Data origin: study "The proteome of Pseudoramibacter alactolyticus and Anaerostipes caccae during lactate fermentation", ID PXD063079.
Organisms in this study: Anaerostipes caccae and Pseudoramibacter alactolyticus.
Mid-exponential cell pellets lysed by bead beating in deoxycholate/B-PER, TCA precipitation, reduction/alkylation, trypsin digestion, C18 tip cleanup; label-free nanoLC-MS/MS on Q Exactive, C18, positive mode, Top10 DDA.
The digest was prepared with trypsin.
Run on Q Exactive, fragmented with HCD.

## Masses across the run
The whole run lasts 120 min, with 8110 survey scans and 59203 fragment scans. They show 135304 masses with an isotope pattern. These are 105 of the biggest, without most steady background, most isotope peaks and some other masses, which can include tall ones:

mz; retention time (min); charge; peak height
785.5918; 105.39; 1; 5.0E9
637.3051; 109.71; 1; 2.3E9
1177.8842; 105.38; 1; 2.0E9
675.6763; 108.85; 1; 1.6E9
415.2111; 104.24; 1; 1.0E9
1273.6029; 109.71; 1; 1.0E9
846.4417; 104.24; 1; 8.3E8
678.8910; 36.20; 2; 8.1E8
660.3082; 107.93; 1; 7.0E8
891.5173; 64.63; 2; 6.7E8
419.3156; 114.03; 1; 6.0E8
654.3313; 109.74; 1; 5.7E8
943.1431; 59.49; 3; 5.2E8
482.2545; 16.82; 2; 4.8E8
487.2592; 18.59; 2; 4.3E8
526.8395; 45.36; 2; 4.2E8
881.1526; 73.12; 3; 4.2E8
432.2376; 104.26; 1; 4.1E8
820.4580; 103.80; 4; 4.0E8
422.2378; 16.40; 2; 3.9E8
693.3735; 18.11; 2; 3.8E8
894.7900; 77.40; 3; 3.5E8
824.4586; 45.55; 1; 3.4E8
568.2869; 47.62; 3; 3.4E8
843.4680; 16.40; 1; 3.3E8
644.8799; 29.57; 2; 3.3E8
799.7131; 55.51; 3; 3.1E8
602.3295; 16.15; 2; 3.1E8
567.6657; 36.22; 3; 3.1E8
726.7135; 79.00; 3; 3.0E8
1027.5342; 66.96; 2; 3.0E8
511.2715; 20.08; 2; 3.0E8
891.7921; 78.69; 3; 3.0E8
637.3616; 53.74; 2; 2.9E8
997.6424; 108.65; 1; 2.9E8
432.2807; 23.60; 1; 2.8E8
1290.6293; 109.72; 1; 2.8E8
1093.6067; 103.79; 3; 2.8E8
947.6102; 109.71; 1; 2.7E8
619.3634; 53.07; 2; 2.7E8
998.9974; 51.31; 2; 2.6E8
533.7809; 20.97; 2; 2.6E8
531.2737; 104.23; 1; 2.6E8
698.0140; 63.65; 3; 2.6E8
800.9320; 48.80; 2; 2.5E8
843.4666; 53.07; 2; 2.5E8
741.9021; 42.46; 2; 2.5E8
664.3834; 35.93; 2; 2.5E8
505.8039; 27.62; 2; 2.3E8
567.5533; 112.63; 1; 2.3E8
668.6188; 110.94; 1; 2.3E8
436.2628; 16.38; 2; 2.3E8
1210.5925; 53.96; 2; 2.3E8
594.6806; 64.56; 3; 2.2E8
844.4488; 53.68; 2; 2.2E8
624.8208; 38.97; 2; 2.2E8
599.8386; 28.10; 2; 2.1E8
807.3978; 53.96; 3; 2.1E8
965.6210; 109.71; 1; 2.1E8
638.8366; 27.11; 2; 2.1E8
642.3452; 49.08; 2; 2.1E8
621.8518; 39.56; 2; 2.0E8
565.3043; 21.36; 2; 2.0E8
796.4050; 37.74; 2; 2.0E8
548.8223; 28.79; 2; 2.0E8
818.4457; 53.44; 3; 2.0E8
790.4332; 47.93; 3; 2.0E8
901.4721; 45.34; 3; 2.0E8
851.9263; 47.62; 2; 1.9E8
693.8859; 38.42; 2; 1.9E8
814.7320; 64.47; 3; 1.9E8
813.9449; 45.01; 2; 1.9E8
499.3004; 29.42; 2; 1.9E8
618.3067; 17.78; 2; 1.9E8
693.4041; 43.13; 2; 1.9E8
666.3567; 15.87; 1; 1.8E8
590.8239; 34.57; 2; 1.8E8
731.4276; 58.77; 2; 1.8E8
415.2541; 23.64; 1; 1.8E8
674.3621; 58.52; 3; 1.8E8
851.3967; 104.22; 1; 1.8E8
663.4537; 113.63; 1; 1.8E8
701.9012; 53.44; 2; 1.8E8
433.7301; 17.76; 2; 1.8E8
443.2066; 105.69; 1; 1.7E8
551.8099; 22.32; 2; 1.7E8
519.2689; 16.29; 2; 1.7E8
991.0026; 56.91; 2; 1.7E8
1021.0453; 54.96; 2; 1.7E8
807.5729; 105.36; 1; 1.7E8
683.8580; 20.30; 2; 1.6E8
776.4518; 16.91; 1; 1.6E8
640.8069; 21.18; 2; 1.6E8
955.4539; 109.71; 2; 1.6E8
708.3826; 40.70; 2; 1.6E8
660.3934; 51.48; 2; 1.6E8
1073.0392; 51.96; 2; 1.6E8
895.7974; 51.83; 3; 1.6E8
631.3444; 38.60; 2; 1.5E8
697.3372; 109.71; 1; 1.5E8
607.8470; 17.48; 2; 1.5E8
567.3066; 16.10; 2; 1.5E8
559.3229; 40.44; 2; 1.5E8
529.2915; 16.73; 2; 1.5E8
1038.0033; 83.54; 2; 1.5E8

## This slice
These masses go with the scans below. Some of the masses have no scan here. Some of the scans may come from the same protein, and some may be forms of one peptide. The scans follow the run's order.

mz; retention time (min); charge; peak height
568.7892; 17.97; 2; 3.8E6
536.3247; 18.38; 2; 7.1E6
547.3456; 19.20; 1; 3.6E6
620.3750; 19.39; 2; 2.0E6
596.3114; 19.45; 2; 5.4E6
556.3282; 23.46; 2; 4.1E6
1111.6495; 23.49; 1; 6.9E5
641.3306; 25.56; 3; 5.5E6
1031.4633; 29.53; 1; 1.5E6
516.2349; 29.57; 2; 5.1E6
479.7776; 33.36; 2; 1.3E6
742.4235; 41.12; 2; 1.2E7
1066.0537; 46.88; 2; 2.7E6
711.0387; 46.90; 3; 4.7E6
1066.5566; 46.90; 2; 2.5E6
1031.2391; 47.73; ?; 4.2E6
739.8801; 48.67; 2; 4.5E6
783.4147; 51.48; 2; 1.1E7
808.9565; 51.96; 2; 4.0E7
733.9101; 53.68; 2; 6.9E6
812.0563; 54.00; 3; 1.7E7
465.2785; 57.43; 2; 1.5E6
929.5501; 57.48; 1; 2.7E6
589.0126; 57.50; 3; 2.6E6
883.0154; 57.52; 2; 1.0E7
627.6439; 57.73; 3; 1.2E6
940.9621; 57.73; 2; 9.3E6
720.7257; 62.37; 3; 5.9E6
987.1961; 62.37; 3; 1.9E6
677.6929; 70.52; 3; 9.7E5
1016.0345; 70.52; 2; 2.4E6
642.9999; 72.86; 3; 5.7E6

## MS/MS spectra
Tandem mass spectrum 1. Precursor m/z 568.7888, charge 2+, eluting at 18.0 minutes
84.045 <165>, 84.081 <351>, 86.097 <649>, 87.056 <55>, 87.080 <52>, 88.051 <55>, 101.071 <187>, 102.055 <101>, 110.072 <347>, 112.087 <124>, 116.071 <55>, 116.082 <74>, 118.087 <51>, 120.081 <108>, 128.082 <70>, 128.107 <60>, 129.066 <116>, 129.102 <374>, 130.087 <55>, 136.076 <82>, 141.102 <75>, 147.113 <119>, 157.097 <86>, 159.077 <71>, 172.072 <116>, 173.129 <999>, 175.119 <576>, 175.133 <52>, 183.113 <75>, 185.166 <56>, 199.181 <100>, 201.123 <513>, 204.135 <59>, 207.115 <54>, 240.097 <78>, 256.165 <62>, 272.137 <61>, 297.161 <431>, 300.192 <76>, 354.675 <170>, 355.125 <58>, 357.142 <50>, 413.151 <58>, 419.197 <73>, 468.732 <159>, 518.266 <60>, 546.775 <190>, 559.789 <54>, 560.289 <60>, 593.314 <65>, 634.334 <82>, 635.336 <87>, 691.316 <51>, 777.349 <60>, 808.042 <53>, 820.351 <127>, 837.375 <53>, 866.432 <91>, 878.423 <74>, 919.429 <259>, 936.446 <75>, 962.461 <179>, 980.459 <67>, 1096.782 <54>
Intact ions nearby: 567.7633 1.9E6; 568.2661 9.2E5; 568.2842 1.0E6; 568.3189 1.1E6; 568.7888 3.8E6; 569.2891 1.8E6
Candidate: TVVEDFRDR, probability 0.99
Marked peaks: y1 +R 175.12, y4 +FRD 593.31, y4++ 297.16, y5++ +D 354.68, y6++ +E 419.20, y7 +V 936.45, y7++ 468.73, y8++ +V 518.27, b2 +TV 201.12, b3 +V 300.19, b8 962.46, y2-H2O 272.14, y6-NH3 820.35, y7-NH3 919.43, b2-H2O 183.11, a2 173.13, precursor-H2O++ 559.79, E-H2O immonium 84.05, E immonium 102.06, R-NH3 immonium 112.09, F immonium 120.08, precursor-H2O++ iso1 560.29

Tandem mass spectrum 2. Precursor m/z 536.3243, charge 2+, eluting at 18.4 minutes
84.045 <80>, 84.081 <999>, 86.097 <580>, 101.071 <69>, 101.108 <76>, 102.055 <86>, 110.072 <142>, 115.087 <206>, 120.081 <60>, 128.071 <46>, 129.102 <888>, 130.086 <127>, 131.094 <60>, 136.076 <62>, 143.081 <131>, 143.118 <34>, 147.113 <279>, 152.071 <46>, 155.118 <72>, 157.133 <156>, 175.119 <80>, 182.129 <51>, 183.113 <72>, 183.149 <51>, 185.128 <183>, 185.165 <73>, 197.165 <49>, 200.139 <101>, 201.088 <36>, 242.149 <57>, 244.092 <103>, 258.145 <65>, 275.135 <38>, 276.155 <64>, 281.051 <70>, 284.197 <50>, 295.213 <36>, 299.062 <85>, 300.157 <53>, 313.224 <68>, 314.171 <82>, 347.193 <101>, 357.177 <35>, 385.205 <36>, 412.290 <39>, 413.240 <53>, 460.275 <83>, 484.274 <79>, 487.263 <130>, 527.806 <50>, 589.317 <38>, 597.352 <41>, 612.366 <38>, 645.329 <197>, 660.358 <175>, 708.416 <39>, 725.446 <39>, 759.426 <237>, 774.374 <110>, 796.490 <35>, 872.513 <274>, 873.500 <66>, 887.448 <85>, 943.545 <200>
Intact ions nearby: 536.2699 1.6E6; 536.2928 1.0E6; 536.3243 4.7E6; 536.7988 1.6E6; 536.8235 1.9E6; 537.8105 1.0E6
Candidate: KAIVAEIAEK, probability 0.99
Marked peaks: y1 +K 147.11, y2 +E 276.16, y3 +A 347.19, y4 +I 460.28, y5 +E 589.32, y6 +A 660.36, y7 +V 759.43, y8 +I 872.51, y9 +A 943.55, b2 +KA 200.14, b3 +I 313.22, b4 +V 412.29, b6 +AE 612.37, b7 +I 725.45, b8 +A 796.49, y1-H2O 129.10, y1-NH3 130.09, y2-H2O 258.15, b2-H2O 182.13, b2-NH3 183.11, b3-H2O 295.21, b7-NH3 708.42, a1 101.11, precursor-NH3++ 527.81, AIV internal 284.20, VAE internal 300.16, AEI internal 314.17, AEIA internal 385.21, IVAE internal 413.24, E-H2O immonium 84.05, K-NH3 immonium 84.08, L/I immonium 86.10, E immonium 102.06

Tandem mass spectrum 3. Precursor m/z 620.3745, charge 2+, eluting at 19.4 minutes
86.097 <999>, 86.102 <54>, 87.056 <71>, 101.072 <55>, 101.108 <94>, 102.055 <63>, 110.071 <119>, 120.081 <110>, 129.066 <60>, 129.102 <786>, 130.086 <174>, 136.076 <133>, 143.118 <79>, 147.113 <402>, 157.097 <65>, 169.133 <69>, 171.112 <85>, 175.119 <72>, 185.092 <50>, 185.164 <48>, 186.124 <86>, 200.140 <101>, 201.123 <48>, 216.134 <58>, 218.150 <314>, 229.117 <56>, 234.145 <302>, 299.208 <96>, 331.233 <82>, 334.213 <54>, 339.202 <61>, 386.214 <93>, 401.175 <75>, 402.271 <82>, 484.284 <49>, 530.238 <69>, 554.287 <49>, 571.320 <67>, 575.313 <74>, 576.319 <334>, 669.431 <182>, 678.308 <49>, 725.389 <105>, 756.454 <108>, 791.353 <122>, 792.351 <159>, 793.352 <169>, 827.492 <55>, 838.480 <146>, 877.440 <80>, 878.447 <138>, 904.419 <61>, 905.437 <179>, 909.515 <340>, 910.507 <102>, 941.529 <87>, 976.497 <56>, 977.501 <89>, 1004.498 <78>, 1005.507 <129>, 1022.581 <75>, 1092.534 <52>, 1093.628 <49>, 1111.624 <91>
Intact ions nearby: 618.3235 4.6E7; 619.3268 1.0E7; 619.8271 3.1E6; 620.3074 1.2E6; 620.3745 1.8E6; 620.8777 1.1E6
Candidate: KGINASPGIAIAK, probability 0.99
Marked peaks: y1 +K 147.11, y2 +A 218.15, y3 +I 331.23, y4 +A 402.27, y7 +PGI 669.43, y8 +S 756.45, y9 +A 827.49, y10 +N 941.53, b2 +KG 186.12, b3 +I 299.21, b5 +NA 484.28, b6 +S 571.32, b8 +PG 725.39, b9 +I 838.48, b10 +A 909.52, b12 +IA 1093.63, y1-H2O 129.10, y1-NH3 130.09, y2-H2O 200.14, y2-NH3 201.12, b6-NH3 554.29, a1 101.11, GI-CO internal 143.12, SP-CO internal 157.10, GI internal 171.11, SP internal 185.09, PGIA internal 339.20, L/I immonium 86.10, N immonium 87.06

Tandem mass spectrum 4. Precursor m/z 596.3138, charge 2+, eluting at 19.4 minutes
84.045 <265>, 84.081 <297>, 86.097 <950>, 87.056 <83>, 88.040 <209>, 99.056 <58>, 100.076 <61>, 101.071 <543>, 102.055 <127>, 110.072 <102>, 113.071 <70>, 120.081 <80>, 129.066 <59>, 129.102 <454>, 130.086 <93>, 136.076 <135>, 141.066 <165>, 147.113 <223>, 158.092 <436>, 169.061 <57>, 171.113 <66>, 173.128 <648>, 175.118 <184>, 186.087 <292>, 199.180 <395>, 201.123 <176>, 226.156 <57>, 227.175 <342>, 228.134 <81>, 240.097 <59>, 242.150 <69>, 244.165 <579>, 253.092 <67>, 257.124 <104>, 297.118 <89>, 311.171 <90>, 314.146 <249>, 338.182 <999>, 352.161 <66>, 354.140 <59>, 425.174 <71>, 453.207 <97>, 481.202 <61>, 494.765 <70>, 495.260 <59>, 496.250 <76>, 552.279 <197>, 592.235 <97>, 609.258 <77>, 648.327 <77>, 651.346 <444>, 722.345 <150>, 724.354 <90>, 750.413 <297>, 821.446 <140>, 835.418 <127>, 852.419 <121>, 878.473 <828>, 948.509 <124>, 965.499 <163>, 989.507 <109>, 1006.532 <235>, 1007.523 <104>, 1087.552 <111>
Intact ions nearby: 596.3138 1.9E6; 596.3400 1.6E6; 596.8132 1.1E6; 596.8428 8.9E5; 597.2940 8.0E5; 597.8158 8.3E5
Candidate: NAQGAVVVDYR, probability 0.90
Marked peaks: y1 +R 175.12, y2 +Y 338.18, y3 +D 453.21, y4 +V 552.28, y5 +V 651.35, y6 +V 750.41, y7 +A 821.45, y8 +G 878.47, y9 +Q 1006.53, b2 +NA 186.09, b3 +Q 314.15, y9-NH3 989.51, y9-H2O++ 494.77, y9-NH3++ 495.26, b2-NH3 169.06, b3-NH3 297.12, b4-NH3 354.14, b5-NH3 425.17, a1 87.06, a2 158.09, GAV internal 228.13, AQG internal 257.12, Q-NH3 immonium 84.05, D immonium 88.04, Q immonium 101.07, Y immonium 136.08

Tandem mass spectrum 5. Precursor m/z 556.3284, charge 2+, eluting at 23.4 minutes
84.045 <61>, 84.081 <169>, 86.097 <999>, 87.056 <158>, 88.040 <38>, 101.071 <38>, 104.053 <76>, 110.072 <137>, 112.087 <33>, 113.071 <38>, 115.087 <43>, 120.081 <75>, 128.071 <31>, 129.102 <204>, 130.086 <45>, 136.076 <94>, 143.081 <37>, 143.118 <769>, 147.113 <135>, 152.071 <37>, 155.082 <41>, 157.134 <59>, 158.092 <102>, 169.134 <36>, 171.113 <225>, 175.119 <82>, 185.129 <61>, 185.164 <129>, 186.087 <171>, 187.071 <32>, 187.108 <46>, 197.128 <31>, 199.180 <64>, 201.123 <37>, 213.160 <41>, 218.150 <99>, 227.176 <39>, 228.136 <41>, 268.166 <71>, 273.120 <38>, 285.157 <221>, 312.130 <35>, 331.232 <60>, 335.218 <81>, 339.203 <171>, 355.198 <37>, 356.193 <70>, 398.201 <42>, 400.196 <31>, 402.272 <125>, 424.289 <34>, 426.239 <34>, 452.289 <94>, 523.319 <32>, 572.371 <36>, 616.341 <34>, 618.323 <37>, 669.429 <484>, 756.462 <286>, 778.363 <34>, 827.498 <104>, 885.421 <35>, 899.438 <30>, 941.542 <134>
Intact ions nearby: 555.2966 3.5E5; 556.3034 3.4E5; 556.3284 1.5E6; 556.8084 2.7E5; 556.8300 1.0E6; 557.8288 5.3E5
Against scan 3, the neutral mass is about 128.09 Da lighter. The peaks in common include that scan's y1, y2, y3, y4, y7, y8, y9 and y10. Shifted by that mass: scan 3's b3 to 171.11 (b2 here), b5 to 356.19 (b4 here).
Candidate: GINASPGIAIAK, probability 0.99
Marked peaks: y1 +K 147.11, y2 +A 218.15, y3 +I 331.23, y4 +A 402.27, y6 +GI 572.37, y7 +P 669.43, y7++ 335.22, y8 +S 756.46, y9 +A 827.50, y10 +N 941.54, b2 +GI 171.11, b3 +N 285.16, b4 +A 356.19, y1-H2O 129.10, y1-NH3 130.09, y2-NH3 201.12, a2 143.12, PG internal 155.08, IA-CO internal 157.13, NA-CO internal 158.09, IA internal 185.13, NA internal 186.09, IN internal 228.14, PGI internal 268.17, NAS internal 273.12, PGIA internal 339.20, SPGI internal 355.20, PGIAI internal 452.29, K-NH3 immonium 84.08, L/I immonium 86.10, N immonium 87.06

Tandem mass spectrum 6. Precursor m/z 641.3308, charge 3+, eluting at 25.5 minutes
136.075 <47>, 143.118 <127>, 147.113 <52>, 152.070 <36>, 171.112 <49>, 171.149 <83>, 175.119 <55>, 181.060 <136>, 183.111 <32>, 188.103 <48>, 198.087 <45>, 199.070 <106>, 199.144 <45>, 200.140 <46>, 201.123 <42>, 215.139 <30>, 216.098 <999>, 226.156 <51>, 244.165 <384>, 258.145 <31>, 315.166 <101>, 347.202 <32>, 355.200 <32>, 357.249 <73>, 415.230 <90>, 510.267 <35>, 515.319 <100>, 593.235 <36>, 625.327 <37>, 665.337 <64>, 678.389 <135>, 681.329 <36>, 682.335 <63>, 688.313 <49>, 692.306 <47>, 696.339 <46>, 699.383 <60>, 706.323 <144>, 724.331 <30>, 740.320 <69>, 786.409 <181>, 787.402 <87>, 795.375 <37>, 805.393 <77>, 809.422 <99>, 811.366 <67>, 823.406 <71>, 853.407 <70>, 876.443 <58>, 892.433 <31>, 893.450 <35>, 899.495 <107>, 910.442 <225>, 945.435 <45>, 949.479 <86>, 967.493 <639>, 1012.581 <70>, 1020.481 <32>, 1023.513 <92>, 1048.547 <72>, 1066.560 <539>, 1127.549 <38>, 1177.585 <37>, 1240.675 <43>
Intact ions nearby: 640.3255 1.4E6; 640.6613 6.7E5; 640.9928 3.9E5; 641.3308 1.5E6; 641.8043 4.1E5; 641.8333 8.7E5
Candidate: AVTTDGHEVILSGNIGNPK, probability 0.90
Marked peaks: y1 +K 147.11, y2 +P 244.17, y4 +GN 415.23, y7 +GNI 699.38, y8 +S 786.41, y9 +L 899.50, y10 +I 1012.58, y12 +EV 1240.68, y17++ 876.44, b2 +AV 171.11, b8 811.37, b9 +V 910.44, b10 +I 1023.51, y2-H2O 226.16, y6-NH3 625.33, b4-H2O 355.20, a2 143.12, LSG internal 258.15

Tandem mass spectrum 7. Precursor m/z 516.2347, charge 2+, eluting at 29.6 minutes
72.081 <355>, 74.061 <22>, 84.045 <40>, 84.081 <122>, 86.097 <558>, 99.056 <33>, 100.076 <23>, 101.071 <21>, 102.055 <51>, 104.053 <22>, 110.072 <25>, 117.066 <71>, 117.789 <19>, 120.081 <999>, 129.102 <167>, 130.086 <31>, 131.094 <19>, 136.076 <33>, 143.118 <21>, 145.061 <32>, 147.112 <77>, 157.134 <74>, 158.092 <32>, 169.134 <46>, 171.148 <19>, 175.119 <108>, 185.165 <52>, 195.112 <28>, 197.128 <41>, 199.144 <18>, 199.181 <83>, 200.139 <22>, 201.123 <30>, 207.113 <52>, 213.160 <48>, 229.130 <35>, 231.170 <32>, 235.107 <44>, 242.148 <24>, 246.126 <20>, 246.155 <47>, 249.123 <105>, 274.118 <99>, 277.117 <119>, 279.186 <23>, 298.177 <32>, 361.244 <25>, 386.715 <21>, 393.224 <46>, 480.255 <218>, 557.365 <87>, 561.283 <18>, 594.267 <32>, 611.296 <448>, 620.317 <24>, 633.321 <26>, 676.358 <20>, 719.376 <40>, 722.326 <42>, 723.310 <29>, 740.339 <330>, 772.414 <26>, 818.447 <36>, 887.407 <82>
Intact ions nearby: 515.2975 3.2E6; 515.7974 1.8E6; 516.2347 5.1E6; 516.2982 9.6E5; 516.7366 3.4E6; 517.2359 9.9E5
Candidate: GSFEMSFAR, probability 0.99
Marked peaks: y1 +R 175.12, y2 +A 246.16, y3 +F 393.22, y4 +S 480.26, y5 +M 611.30, y6 +E 740.34, y7 +F 887.41, b2 +GS 145.06, y1-NH3 158.09, y2-NH3 229.13, y5-NH3 594.27, y6-H2O 722.33, y6-NH3 723.31, b3-H2O 274.12, a2 117.07, SF-CO internal 207.11, SF internal 235.11, FE-CO internal 249.12, FE internal 277.12, E-H2O immonium 84.05, E immonium 102.06, M immonium 104.05, F immonium 120.08

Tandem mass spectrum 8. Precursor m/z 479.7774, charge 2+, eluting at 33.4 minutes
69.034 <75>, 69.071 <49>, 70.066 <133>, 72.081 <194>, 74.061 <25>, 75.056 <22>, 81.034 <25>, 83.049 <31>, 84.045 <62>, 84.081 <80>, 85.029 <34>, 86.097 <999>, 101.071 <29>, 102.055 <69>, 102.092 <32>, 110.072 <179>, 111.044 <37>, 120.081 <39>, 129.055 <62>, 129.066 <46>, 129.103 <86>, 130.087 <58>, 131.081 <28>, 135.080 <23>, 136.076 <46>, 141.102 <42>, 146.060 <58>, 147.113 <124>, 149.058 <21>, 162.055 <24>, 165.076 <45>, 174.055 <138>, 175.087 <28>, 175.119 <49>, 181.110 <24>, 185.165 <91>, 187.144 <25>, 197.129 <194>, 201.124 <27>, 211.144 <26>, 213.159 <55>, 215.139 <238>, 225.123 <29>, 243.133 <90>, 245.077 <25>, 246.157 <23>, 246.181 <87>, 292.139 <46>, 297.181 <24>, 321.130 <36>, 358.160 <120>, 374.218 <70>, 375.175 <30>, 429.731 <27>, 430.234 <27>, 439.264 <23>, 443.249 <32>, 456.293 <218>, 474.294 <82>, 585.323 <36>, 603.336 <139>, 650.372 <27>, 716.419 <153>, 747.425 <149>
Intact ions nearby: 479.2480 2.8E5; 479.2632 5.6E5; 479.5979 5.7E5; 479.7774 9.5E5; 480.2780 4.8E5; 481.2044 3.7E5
Candidate: EILEDIVK, probability 0.98
Marked peaks: y1 +K 147.11, y2 +V 246.18, y4 +DI 474.29, y5 +E 603.34, y6 +L 716.42, b2 +EI 243.13, y1-H2O 129.10, y1-NH3 130.09, y5-H2O 585.32, b2-H2O 225.12, a1 102.06, a2 215.14, IV-CO internal 185.17, IV internal 213.16, ED internal 245.08, LED internal 358.16, V immonium 72.08, E-H2O immonium 84.05, K-NH3 immonium 84.08, L/I immonium 86.10

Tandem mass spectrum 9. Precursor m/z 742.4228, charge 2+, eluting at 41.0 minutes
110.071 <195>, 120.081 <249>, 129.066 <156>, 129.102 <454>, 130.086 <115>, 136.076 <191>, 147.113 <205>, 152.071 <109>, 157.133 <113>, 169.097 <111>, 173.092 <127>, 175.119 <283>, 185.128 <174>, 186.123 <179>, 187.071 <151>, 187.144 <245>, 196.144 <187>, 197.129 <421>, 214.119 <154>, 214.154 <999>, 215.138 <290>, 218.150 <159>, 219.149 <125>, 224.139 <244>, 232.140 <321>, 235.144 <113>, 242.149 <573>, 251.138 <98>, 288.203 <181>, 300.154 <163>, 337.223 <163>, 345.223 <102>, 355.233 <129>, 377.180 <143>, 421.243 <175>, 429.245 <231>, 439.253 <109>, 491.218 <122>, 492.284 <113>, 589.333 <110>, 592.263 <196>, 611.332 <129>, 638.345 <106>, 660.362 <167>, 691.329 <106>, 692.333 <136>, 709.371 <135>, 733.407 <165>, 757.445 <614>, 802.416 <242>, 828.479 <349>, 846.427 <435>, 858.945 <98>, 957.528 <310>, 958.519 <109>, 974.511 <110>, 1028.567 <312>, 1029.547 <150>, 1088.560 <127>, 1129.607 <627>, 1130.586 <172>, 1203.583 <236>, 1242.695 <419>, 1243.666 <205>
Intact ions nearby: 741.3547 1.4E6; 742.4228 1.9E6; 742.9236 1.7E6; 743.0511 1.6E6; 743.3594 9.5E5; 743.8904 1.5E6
Candidate: QIITAEAPLSELAK, probability 0.99
Marked peaks: y1 +K 147.11, y2 +A 218.15, y7 757.45, y8 +A 828.48, y9 +E 957.53, y10 +A 1028.57, y11 +T 1129.61, y12 +I 1242.70, b2 +QI 242.15, b3 +I 355.23, y1-H2O 129.10, y1-NH3 130.09, b2-H2O 224.14, b3-H2O 337.22, b4-NH3 439.25, b6-H2O 638.35, a2 214.15, precursor-H2O++ 733.41

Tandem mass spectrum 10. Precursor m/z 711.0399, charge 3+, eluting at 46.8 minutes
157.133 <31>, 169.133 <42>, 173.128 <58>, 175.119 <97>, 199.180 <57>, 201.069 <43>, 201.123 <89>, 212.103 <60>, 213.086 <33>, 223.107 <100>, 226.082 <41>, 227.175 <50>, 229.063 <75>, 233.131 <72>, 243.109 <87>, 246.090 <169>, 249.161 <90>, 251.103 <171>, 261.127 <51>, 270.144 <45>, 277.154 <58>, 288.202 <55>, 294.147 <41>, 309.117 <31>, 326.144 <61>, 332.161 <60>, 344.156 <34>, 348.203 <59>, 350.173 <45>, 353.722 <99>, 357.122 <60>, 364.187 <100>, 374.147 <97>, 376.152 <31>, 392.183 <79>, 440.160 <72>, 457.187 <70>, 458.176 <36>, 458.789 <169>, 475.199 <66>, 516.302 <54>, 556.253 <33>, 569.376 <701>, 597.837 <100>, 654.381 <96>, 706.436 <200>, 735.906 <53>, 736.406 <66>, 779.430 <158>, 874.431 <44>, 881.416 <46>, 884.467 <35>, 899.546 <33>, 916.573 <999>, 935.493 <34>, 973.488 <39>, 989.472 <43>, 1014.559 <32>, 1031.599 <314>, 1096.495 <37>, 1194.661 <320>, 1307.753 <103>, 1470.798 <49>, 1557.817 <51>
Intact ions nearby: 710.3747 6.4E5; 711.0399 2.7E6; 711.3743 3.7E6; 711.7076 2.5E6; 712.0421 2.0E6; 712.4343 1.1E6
Candidate: MNQTVSYLYDPLHPAILR, probability 0.99
Marked peaks: y1 +R 175.12, y2 +L 288.20, y5 +PAI 569.38, y6 +H 706.44, y6++ 353.72, y8 +PL 916.57, y8++ 458.79, y9 +D 1031.60, y9++ 516.30, y10 +Y 1194.66, y10++ 597.84, y11 +L 1307.75, y11++ 654.38, y12 +Y 1470.80, y12++ 735.91, y13++ +S 779.43, b2 +MN 246.09, b3 +Q 374.15, b4 +T 475.20, y8-NH3 899.55, y9-NH3 1014.56, b2-NH3 229.06, b3-NH3 357.12, b4-H2O 457.19, b4-NH3 458.18, b5-H2O 556.25, TV-CO internal 173.13, IL-CO internal 199.18, TV internal 201.12, DP internal 213.09, SY-CO internal 223.11, IL internal 227.18, NQ internal 243.11, YL-CO internal 249.16, SY internal 251.10, YL internal 277.15, NQT-H2O internal 326.14, VSY-H2O internal 332.16, NQT internal 344.16, PLH internal 348.20, VSY internal 350.17, SYL internal 364.19, YDP internal 376.15, LYD internal 392.18, y12++ iso1 736.41

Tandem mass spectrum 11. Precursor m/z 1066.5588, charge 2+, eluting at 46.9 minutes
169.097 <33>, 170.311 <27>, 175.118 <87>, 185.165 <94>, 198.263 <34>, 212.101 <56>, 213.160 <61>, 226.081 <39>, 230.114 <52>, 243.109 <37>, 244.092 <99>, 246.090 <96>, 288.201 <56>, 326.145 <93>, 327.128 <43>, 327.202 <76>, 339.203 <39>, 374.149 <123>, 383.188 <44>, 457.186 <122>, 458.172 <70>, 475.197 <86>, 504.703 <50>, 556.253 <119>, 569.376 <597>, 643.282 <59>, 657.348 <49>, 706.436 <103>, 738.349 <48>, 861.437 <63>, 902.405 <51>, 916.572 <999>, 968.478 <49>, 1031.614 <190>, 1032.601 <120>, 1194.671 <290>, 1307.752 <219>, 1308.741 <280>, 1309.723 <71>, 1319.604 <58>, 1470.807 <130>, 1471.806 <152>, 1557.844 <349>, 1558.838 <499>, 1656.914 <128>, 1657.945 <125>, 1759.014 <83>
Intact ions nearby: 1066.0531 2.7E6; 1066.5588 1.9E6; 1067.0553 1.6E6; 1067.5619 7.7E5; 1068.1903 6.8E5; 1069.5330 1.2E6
Candidate: MNQTVSYLYDPLHPAILR selected as M+1, probability 0.99
Marked peaks: y1 +R 175.12, y2 +L 288.20, y5 +PAI 569.38, y6 +H 706.44, y8 +PL 916.57, y10 +YD 1194.67, y11 +L 1307.75, y12 +Y 1470.81, y13 +S 1557.84, y14 +V 1656.91, b2 +MN 246.09, b3 +Q 374.15, b4 +T 475.20, b4-H2O 457.19, b4-NH3 458.17, b5-H2O 556.25, b6-H2O 643.28, PA internal 169.10, QT-H2O internal 212.10, QT internal 230.11, NQ internal 243.11, y12 iso1 1471.81, y13 iso1 1558.84

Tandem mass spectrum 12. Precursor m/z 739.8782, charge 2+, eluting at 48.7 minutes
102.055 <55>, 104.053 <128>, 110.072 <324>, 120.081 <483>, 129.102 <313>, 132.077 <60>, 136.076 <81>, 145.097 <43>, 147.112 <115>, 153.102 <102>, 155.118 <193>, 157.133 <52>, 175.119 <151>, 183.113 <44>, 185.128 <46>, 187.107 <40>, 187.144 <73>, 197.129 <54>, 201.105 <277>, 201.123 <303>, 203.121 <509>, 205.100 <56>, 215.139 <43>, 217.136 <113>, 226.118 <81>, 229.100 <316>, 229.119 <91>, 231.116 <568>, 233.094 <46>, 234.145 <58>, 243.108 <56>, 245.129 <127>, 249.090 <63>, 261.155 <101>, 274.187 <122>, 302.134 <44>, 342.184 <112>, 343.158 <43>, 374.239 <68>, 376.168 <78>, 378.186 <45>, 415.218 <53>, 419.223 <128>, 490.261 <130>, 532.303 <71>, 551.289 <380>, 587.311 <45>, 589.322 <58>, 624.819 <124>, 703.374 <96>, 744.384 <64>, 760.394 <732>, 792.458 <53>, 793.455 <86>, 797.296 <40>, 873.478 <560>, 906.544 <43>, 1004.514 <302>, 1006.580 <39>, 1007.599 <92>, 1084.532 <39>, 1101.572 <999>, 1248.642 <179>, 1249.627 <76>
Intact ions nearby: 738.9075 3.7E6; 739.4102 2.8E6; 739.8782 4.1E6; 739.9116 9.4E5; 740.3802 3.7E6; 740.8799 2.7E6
Candidate: VMFPMIGNVSEVR, probability 0.99
Marked peaks: y1 +R 175.12, y2 +V 274.19, y4 +SE 490.26, y6 +NV 703.37, y7 +G 760.39, y8 +I 873.48, y9 +M 1004.51, y10 +P 1101.57, y10++ 551.29, y11 +F 1248.64, y11++ 624.82, b2 +VM 231.12, b3 +F 378.19, a2 203.12, VS internal 187.11, PM-CO internal 201.11, EV-CO internal 201.12, PM internal 229.10, EV internal 229.12, FP internal 245.13, PMI internal 342.18, MFP internal 376.17, VSEV internal 415.22, E immonium 102.06, M immonium 104.05, F immonium 120.08

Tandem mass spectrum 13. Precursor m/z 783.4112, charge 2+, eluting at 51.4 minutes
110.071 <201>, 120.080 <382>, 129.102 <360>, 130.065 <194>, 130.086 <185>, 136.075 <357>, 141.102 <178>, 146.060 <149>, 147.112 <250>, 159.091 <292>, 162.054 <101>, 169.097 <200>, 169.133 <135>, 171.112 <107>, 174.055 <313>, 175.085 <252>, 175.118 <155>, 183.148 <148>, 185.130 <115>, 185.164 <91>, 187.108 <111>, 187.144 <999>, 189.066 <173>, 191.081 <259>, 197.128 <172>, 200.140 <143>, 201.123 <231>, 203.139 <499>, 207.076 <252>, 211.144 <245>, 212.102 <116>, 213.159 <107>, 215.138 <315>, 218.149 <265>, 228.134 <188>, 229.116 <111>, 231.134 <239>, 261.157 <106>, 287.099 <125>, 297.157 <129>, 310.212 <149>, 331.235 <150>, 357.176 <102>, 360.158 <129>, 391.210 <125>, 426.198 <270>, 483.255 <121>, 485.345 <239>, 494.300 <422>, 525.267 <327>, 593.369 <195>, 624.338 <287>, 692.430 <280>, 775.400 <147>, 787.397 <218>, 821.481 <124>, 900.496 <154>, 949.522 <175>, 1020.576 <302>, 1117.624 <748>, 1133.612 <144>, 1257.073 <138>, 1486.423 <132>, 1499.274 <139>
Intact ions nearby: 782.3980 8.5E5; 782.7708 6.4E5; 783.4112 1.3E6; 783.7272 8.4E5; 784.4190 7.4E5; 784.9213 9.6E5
Candidate: no peptide assigned

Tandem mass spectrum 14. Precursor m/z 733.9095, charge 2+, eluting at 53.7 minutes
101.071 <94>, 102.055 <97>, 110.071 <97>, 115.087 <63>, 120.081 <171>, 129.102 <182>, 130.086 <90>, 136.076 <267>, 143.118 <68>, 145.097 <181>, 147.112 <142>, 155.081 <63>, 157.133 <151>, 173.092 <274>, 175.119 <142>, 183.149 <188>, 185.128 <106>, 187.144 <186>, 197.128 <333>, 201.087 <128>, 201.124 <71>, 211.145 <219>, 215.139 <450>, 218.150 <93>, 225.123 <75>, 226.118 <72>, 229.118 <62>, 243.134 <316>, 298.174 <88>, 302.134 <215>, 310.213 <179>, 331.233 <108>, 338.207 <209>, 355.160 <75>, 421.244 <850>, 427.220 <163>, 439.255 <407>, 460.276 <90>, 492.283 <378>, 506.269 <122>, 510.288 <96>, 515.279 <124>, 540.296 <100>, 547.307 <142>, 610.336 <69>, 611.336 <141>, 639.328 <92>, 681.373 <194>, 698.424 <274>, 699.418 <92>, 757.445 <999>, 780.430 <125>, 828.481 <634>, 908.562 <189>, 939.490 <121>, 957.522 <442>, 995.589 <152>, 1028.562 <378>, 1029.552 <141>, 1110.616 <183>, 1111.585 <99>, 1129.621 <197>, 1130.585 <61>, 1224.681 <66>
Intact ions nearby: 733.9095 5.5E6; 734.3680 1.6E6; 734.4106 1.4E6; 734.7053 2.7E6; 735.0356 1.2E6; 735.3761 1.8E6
Compared with scan 9, the neutral mass is about 17.03 Da lighter. Shared peaks include scan 9's y1, y2, y7, y8, y9 and y10. Moved by the same mass: scan 9's b2 to 225.12, b3 to 338.21.
Candidate: (-17.03)-QIITAEAPLSELAK, probability 0.99
Marked peaks: y1 +K 147.11, y2 +A 218.15, y3 +L 331.23, y4 +E 460.28, y5 +S 547.31, y7 +PL 757.45, y8 +A 828.48, y9 +E 957.52, y10 +A 1028.56, b2 +(-17.03)-QI 225.12, b3 +I 338.21, b4 +T 439.26, b5 +A 510.29, b6 +E 639.33, y1-H2O 129.10, y1-NH3 130.09, y2-NH3 201.12, y10-NH3++ 506.27, y12-H2O 1224.68, b4-H2O 421.24, b5-H2O 492.28, a2 197.13, a3 310.21, a6 611.34, TA-CO internal 145.10, TA-H2O internal 155.08, LA-CO internal 157.13, TA internal 173.09, PL-CO internal 183.15, LA internal 185.13, IT-CO internal 187.14, AE internal 201.09, PL internal 211.15, IT internal 215.14, EL internal 243.13, PLS internal 298.17, TAE internal 302.13, PLSE internal 427.22, Q immonium 101.07, E immonium 102.06

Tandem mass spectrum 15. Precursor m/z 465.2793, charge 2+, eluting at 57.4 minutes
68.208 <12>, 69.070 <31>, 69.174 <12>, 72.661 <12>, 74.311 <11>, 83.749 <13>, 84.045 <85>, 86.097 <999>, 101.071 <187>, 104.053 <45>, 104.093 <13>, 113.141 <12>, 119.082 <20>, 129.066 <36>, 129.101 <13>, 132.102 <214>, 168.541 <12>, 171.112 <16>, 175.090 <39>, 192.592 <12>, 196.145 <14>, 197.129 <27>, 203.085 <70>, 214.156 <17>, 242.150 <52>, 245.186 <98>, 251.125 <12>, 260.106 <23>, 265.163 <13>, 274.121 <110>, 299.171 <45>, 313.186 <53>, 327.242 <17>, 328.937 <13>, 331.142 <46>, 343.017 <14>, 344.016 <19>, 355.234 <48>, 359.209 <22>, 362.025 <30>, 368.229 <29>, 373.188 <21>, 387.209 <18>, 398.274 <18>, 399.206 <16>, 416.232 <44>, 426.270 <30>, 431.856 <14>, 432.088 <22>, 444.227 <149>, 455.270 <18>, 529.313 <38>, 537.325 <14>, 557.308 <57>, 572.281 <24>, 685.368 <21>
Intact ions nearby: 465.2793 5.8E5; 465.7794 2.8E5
Candidate: MAALGIQIL, probability 0.99
Marked peaks: y1 +L 132.10, y2 +I 245.19, b2 +MA 203.09, b3 +A 274.12, b4 +L 387.21, b5 +G 444.23, b6 +I 557.31, b7 +Q 685.37, y3-H2O 355.23, a2 175.09, a4 359.21, a5 416.23, a6 529.31, LG internal 171.11, IQ-CO internal 214.16, IQ internal 242.15, GIQ internal 299.17, AALG internal 313.19, Q-NH3 immonium 84.05, L/I immonium 86.10, Q immonium 101.07, M immonium 104.05

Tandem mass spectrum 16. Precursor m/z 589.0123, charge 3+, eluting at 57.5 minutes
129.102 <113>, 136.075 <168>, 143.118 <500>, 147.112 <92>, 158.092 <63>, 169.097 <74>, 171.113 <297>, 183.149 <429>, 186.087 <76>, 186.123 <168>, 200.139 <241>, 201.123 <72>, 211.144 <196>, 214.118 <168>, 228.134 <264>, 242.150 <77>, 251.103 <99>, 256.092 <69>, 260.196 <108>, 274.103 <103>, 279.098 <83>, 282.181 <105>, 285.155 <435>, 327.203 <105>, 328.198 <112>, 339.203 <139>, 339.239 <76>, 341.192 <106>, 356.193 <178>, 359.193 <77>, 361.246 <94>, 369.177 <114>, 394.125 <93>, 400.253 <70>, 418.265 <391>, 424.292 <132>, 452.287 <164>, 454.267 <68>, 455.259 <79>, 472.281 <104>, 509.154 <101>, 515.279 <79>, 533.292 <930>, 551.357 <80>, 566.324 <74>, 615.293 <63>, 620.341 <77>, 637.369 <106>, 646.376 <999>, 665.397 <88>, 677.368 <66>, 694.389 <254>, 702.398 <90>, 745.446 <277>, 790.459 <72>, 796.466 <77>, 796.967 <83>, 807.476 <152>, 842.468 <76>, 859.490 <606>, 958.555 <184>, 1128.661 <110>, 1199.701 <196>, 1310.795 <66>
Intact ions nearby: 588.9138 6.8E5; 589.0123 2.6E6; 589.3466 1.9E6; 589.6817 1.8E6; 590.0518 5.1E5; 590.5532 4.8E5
Candidate: GLNAPIAGLVNVLN(+0.98)GTIK, probability 0.99
Marked peaks: y1 +K 147.11, y2 +I 260.20, y3 +T 361.25, y4 +G 418.27, y5 +N(+0.98) 533.29, y6 +L 646.38, y7 +V 745.45, y8 +N 859.49, y9 +V 958.56, y11 +GL 1128.66, y12 +A 1199.70, b2 +GL 171.11, b3 +N 285.16, b4 +A 356.19, b6 +PI 566.32, b7 +A 637.37, b8 +G 694.39, b9 +L 807.48, y1-H2O 129.10, y4-H2O 400.25, y4-NH3++ 201.12, y5-H2O 515.28, y8-NH3 842.47, b7-NH3 620.34, b8-NH3 677.37, a2 143.12, a4 328.20, NA-CO internal 158.09, AP internal 169.10, PI-CO internal 183.15, NA internal 186.09, VN-CO internal 186.12, LN-CO internal 200.14, PI internal 211.14, VN internal 214.12, LN internal 228.13, IAG internal 242.15, N(+0.98)GT-H2O internal 256.09, N(+0.98)GT internal 274.10, API internal 282.18, LVN internal 327.20, PIAG internal 339.20, PIAGL internal 452.29, PIAGLV internal 551.36

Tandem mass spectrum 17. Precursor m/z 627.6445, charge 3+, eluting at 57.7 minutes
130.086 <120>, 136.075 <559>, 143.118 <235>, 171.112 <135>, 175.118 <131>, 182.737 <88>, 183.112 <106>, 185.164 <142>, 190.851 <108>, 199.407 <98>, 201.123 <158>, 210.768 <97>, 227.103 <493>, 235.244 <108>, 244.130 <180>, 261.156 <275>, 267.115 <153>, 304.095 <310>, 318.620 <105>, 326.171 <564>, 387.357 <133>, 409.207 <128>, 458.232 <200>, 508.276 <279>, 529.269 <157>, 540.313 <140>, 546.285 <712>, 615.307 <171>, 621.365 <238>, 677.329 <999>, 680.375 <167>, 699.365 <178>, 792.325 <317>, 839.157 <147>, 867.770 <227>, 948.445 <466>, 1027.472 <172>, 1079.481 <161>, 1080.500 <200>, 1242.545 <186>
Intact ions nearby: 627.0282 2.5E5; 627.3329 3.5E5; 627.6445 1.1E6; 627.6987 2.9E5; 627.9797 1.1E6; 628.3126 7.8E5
Candidate: ISIPEVYMGDVMGDLNK, probability 0.99
Marked peaks: y2 +NK 261.16, y5 +GDL 546.29, y6 +M 677.33, y9 +GDV 948.45, y10 +M 1079.48, y11 +Y 1242.55, b2 +IS 201.12, y1-NH3 130.09, y2-NH3 244.13, b2-H2O 183.11, b6-H2O 621.37, PE internal 227.10, MGD internal 304.10, PEV internal 326.17, Y immonium 136.08

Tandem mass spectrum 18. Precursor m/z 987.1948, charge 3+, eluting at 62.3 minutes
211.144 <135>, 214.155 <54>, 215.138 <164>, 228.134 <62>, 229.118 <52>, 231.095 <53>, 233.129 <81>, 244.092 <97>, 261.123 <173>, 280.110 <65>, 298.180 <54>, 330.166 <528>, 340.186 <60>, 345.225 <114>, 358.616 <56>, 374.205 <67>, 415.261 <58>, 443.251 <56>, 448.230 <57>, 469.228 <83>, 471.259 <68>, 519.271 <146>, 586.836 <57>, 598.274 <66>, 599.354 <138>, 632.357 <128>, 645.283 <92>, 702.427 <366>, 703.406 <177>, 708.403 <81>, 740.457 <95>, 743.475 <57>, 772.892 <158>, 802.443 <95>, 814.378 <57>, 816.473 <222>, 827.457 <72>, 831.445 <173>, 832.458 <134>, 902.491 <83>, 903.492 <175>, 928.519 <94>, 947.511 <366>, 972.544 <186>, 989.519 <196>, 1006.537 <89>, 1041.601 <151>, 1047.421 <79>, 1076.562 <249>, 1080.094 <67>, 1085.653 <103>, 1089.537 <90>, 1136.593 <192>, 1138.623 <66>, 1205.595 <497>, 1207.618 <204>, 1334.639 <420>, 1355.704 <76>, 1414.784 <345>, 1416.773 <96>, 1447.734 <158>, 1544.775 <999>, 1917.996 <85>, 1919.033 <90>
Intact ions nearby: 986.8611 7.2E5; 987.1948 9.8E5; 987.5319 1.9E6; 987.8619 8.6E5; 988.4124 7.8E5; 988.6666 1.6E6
Candidate: TLDIGGDKKLPYLPLEEEMNPFLGLR selected as M+1, probability 0.99
Marked peaks: y3 +GLR 345.23, y6 +PFL 702.43, y7 +N 816.47, y8 +M 947.51, y9 +E 1076.56, y10 +E 1205.60, y11 +E 1334.64, y12 +L 1447.73, y13 +P 1544.78, y13++ 772.89, y16 +PYL 1918.00, y18++ +KL 1080.09, b2 +TL 215.14, b3 +D 330.17, b4 +I 443.25, b9 928.52, b10 +L 1041.60, b13 +PYL 1414.78, b18++ 1006.54, LP internal 211.14, IGG internal 228.13, LD internal 229.12, PY-CO internal 233.13, PY internal 261.12, PLE internal 340.19, LPY internal 374.21, PLEE internal 469.23, PYLP internal 471.26, PLEEE internal 598.27

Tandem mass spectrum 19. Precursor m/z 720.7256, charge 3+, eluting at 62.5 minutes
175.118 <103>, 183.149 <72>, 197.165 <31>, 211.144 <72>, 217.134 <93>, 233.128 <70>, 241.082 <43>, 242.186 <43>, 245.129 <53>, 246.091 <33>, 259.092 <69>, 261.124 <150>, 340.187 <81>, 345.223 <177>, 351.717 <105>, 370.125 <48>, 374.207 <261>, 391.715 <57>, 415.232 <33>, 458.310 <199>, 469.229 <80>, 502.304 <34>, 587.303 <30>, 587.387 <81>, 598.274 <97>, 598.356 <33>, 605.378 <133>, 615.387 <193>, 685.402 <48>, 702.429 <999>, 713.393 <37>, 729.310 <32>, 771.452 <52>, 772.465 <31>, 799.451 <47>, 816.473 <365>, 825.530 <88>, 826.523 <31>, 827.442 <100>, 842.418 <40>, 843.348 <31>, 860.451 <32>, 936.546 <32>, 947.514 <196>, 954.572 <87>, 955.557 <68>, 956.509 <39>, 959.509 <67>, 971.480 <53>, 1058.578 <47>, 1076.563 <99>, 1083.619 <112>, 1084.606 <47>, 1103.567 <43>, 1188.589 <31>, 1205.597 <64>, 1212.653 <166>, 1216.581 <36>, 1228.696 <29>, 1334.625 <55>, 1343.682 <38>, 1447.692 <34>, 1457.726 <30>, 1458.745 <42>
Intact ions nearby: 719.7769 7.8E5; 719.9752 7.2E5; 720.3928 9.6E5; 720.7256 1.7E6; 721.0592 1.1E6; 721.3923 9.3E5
Candidate: KLPYLPLEEEMNPFLGLR selected as M+1, probability 0.99
Marked peaks: y1 +R 175.12, y3 +GL 345.22, y4 +L 458.31, y5 +F 605.38, y6 +P 702.43, y6++ 351.72, y7 +N 816.47, y8 +M 947.51, y9 +E 1076.56, y10 +E 1205.60, y11 +E 1334.63, y16++ 959.51, b2 +KL 242.19, b4 +PY 502.30, b5 +L 615.39, b7 +PL 825.53, b8 +E 954.57, b9 +E 1083.62, b10 +E 1212.65, b11 +M 1343.68, b12 +N 1457.73, y6-NH3 685.40, y7-NH3 799.45, y10-NH3 1188.59, b5-NH3 598.36, b8-H2O 936.55, b14-H2O++ 842.42, LP-CO internal 183.15, LP internal 211.14, PF-CO internal 217.13, PY-CO internal 233.13, EE-H2O internal 241.08, PF internal 245.13, MN internal 246.09, EE internal 259.09, PY internal 261.12, PLE internal 340.19, LPY internal 374.21, PFLG internal 415.23, PLEE internal 469.23, PLEEE internal 598.27, PLEEEM internal 729.31

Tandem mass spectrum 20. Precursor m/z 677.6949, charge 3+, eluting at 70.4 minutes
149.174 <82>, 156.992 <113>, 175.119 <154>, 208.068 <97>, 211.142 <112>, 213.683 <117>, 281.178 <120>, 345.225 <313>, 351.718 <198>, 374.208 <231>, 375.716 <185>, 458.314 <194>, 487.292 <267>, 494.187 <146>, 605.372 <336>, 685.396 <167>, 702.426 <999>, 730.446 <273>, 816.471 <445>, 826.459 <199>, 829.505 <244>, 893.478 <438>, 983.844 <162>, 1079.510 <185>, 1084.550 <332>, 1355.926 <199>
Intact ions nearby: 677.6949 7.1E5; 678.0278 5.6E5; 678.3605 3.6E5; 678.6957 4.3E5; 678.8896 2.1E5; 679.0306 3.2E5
Candidate: LPYLPLEEEMNPFLGLR, probability 0.99
Marked peaks: y1 +R 175.12, y3 +GL 345.23, y4 +L 458.31, y5 +F 605.37, y6 +P 702.43, y6++ 351.72, y7 +N 816.47, b2 +LP 211.14, b3 +Y 374.21, b4 +L 487.29, b7 +PLE 826.46, b9 +EE 1084.55, y6-NH3 685.40

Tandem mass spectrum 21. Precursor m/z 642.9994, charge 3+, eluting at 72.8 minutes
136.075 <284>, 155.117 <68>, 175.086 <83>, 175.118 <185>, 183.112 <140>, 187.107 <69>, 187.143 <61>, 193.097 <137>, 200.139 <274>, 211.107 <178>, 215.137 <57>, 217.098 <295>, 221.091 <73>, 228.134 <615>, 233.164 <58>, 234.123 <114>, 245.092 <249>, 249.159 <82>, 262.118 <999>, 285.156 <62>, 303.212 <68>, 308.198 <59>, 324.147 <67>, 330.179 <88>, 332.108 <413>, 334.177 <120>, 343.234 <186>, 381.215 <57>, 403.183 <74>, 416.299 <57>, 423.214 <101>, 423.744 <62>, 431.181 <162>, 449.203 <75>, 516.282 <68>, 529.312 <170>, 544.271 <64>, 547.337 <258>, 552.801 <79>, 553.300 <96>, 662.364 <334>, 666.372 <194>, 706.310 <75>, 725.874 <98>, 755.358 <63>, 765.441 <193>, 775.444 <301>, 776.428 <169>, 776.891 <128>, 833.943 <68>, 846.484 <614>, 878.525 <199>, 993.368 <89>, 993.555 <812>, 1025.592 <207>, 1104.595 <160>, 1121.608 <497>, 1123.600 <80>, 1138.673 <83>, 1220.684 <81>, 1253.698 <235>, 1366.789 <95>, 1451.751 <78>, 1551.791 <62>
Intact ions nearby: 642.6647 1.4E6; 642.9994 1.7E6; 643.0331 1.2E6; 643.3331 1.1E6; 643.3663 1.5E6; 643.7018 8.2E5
Candidate: FNITDDVQFALDMLKR selected as M+1, probability 0.99
Marked peaks: y1 +R 175.12, y2 +K 303.21, y3 +L 416.30, y4 +M 547.34, y5 +D 662.36, y6 +L 775.44, y7 +A 846.48, y7++ 423.74, y8 +F 993.56, y9 +Q 1121.61, y10 +V 1220.68, y12++ +DD 725.87, y13 +T 1551.79, b2 +FN 262.12, b6 706.31, y3-NH3++ 200.14, y9-NH3 1104.60, y9-NH3++ 552.80, b2-NH3 245.09, a2 234.12, IT-CO internal 187.14, IT internal 215.14, NI internal 228.13, TDD internal 332.11, y9-NH3++ iso1 553.30

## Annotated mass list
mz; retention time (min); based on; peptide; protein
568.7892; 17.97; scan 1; TVVEDFRDR; ptsP
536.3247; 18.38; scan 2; KAIVAEIAEK; rplJ
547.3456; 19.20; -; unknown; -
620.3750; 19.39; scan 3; KGINASPGIAIAK; ptsP
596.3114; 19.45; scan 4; NAQGAVVVDYR; rplJ
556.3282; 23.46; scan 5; GINASPGIAIAK; ptsP
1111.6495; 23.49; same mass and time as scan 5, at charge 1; GINASPGIAIAK; ptsP
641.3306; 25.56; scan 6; AVTTDGHEVILSGNIGNPK; ptsP
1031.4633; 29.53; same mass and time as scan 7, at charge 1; GSFEMSFAR; fusA
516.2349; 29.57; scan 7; GSFEMSFAR; fusA
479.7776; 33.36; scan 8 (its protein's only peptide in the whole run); EILEDIVK; alanine transaminase (E6MDH4) (rests on one peptide)
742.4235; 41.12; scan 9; QIITAEAPLSELAK; fusA
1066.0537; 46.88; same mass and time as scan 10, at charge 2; MNQTVSYLYDPLHPAILR; ptsP
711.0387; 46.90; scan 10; MNQTVSYLYDPLHPAILR; ptsP
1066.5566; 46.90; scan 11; MNQTVSYLYDPLHPAILR selected as M+1; ptsP
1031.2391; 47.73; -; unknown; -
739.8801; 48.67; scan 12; VMFPMIGNVSEVR; ptsP
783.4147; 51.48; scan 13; unknown; -
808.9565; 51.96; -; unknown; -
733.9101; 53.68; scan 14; (-17.03)-QIITAEAPLSELAK; fusA
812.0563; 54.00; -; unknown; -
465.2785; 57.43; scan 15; MAALGIQIL; ptsP
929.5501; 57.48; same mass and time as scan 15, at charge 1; MAALGIQIL; ptsP
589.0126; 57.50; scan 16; GLNAPIAGLVNVLN(+0.98)GTIK; rplJ
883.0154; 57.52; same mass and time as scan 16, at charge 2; GLNAPIAGLVNVLN(+0.98)GTIK; rplJ
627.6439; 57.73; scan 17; ISIPEVYMGDVMGDLNK; fusA
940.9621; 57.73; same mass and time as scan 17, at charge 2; ISIPEVYMGDVMGDLNK; fusA
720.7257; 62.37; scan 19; KLPYLPLEEEMNPFLGLR selected as M+1; ptsP
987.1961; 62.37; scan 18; TLDIGGDKKLPYLPLEEEMNPFLGLR selected as M+1; ptsP
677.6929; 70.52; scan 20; LPYLPLEEEMNPFLGLR; ptsP
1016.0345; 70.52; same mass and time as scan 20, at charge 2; LPYLPLEEEMNPFLGLR; ptsP
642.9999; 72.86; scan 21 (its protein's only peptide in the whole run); FNITDDVQFALDMLKR selected as M+1; alanine transaminase (E6MDH4) (rests on one peptide)

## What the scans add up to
- Scans 1, 3, 5, 6, 10, 11, 12, 15, 18, 19 and 20: 10 peptides of Phosphoenolpyruvate-protein phosphotransferase (ptsP, E6MJ15). These scans cover residues 4-16, 260-278, 318-326, 333-358, 388-400, 466-483 and 570-578 of its 578 residues.
- Scans 2, 4 and 16: 3 peptides of Large ribosomal subunit protein uL10 (rplJ, E6MHS9). These scans cover residues 8-17, 20-30 and 141-158 of its 176 residues.
- Scans 7, 9, 14 and 17: 3 peptides of Elongation factor G (fusA, E6MJ20). These scans cover residues 605-621, 637-650 and 663-671 of its 704 residues.
- Scans 8 and 21: 2 peptides of alanine transaminase (HMP0721_0056, E6MDH4). These scans cover residues 188-195 and 343-358 of its 405 residues.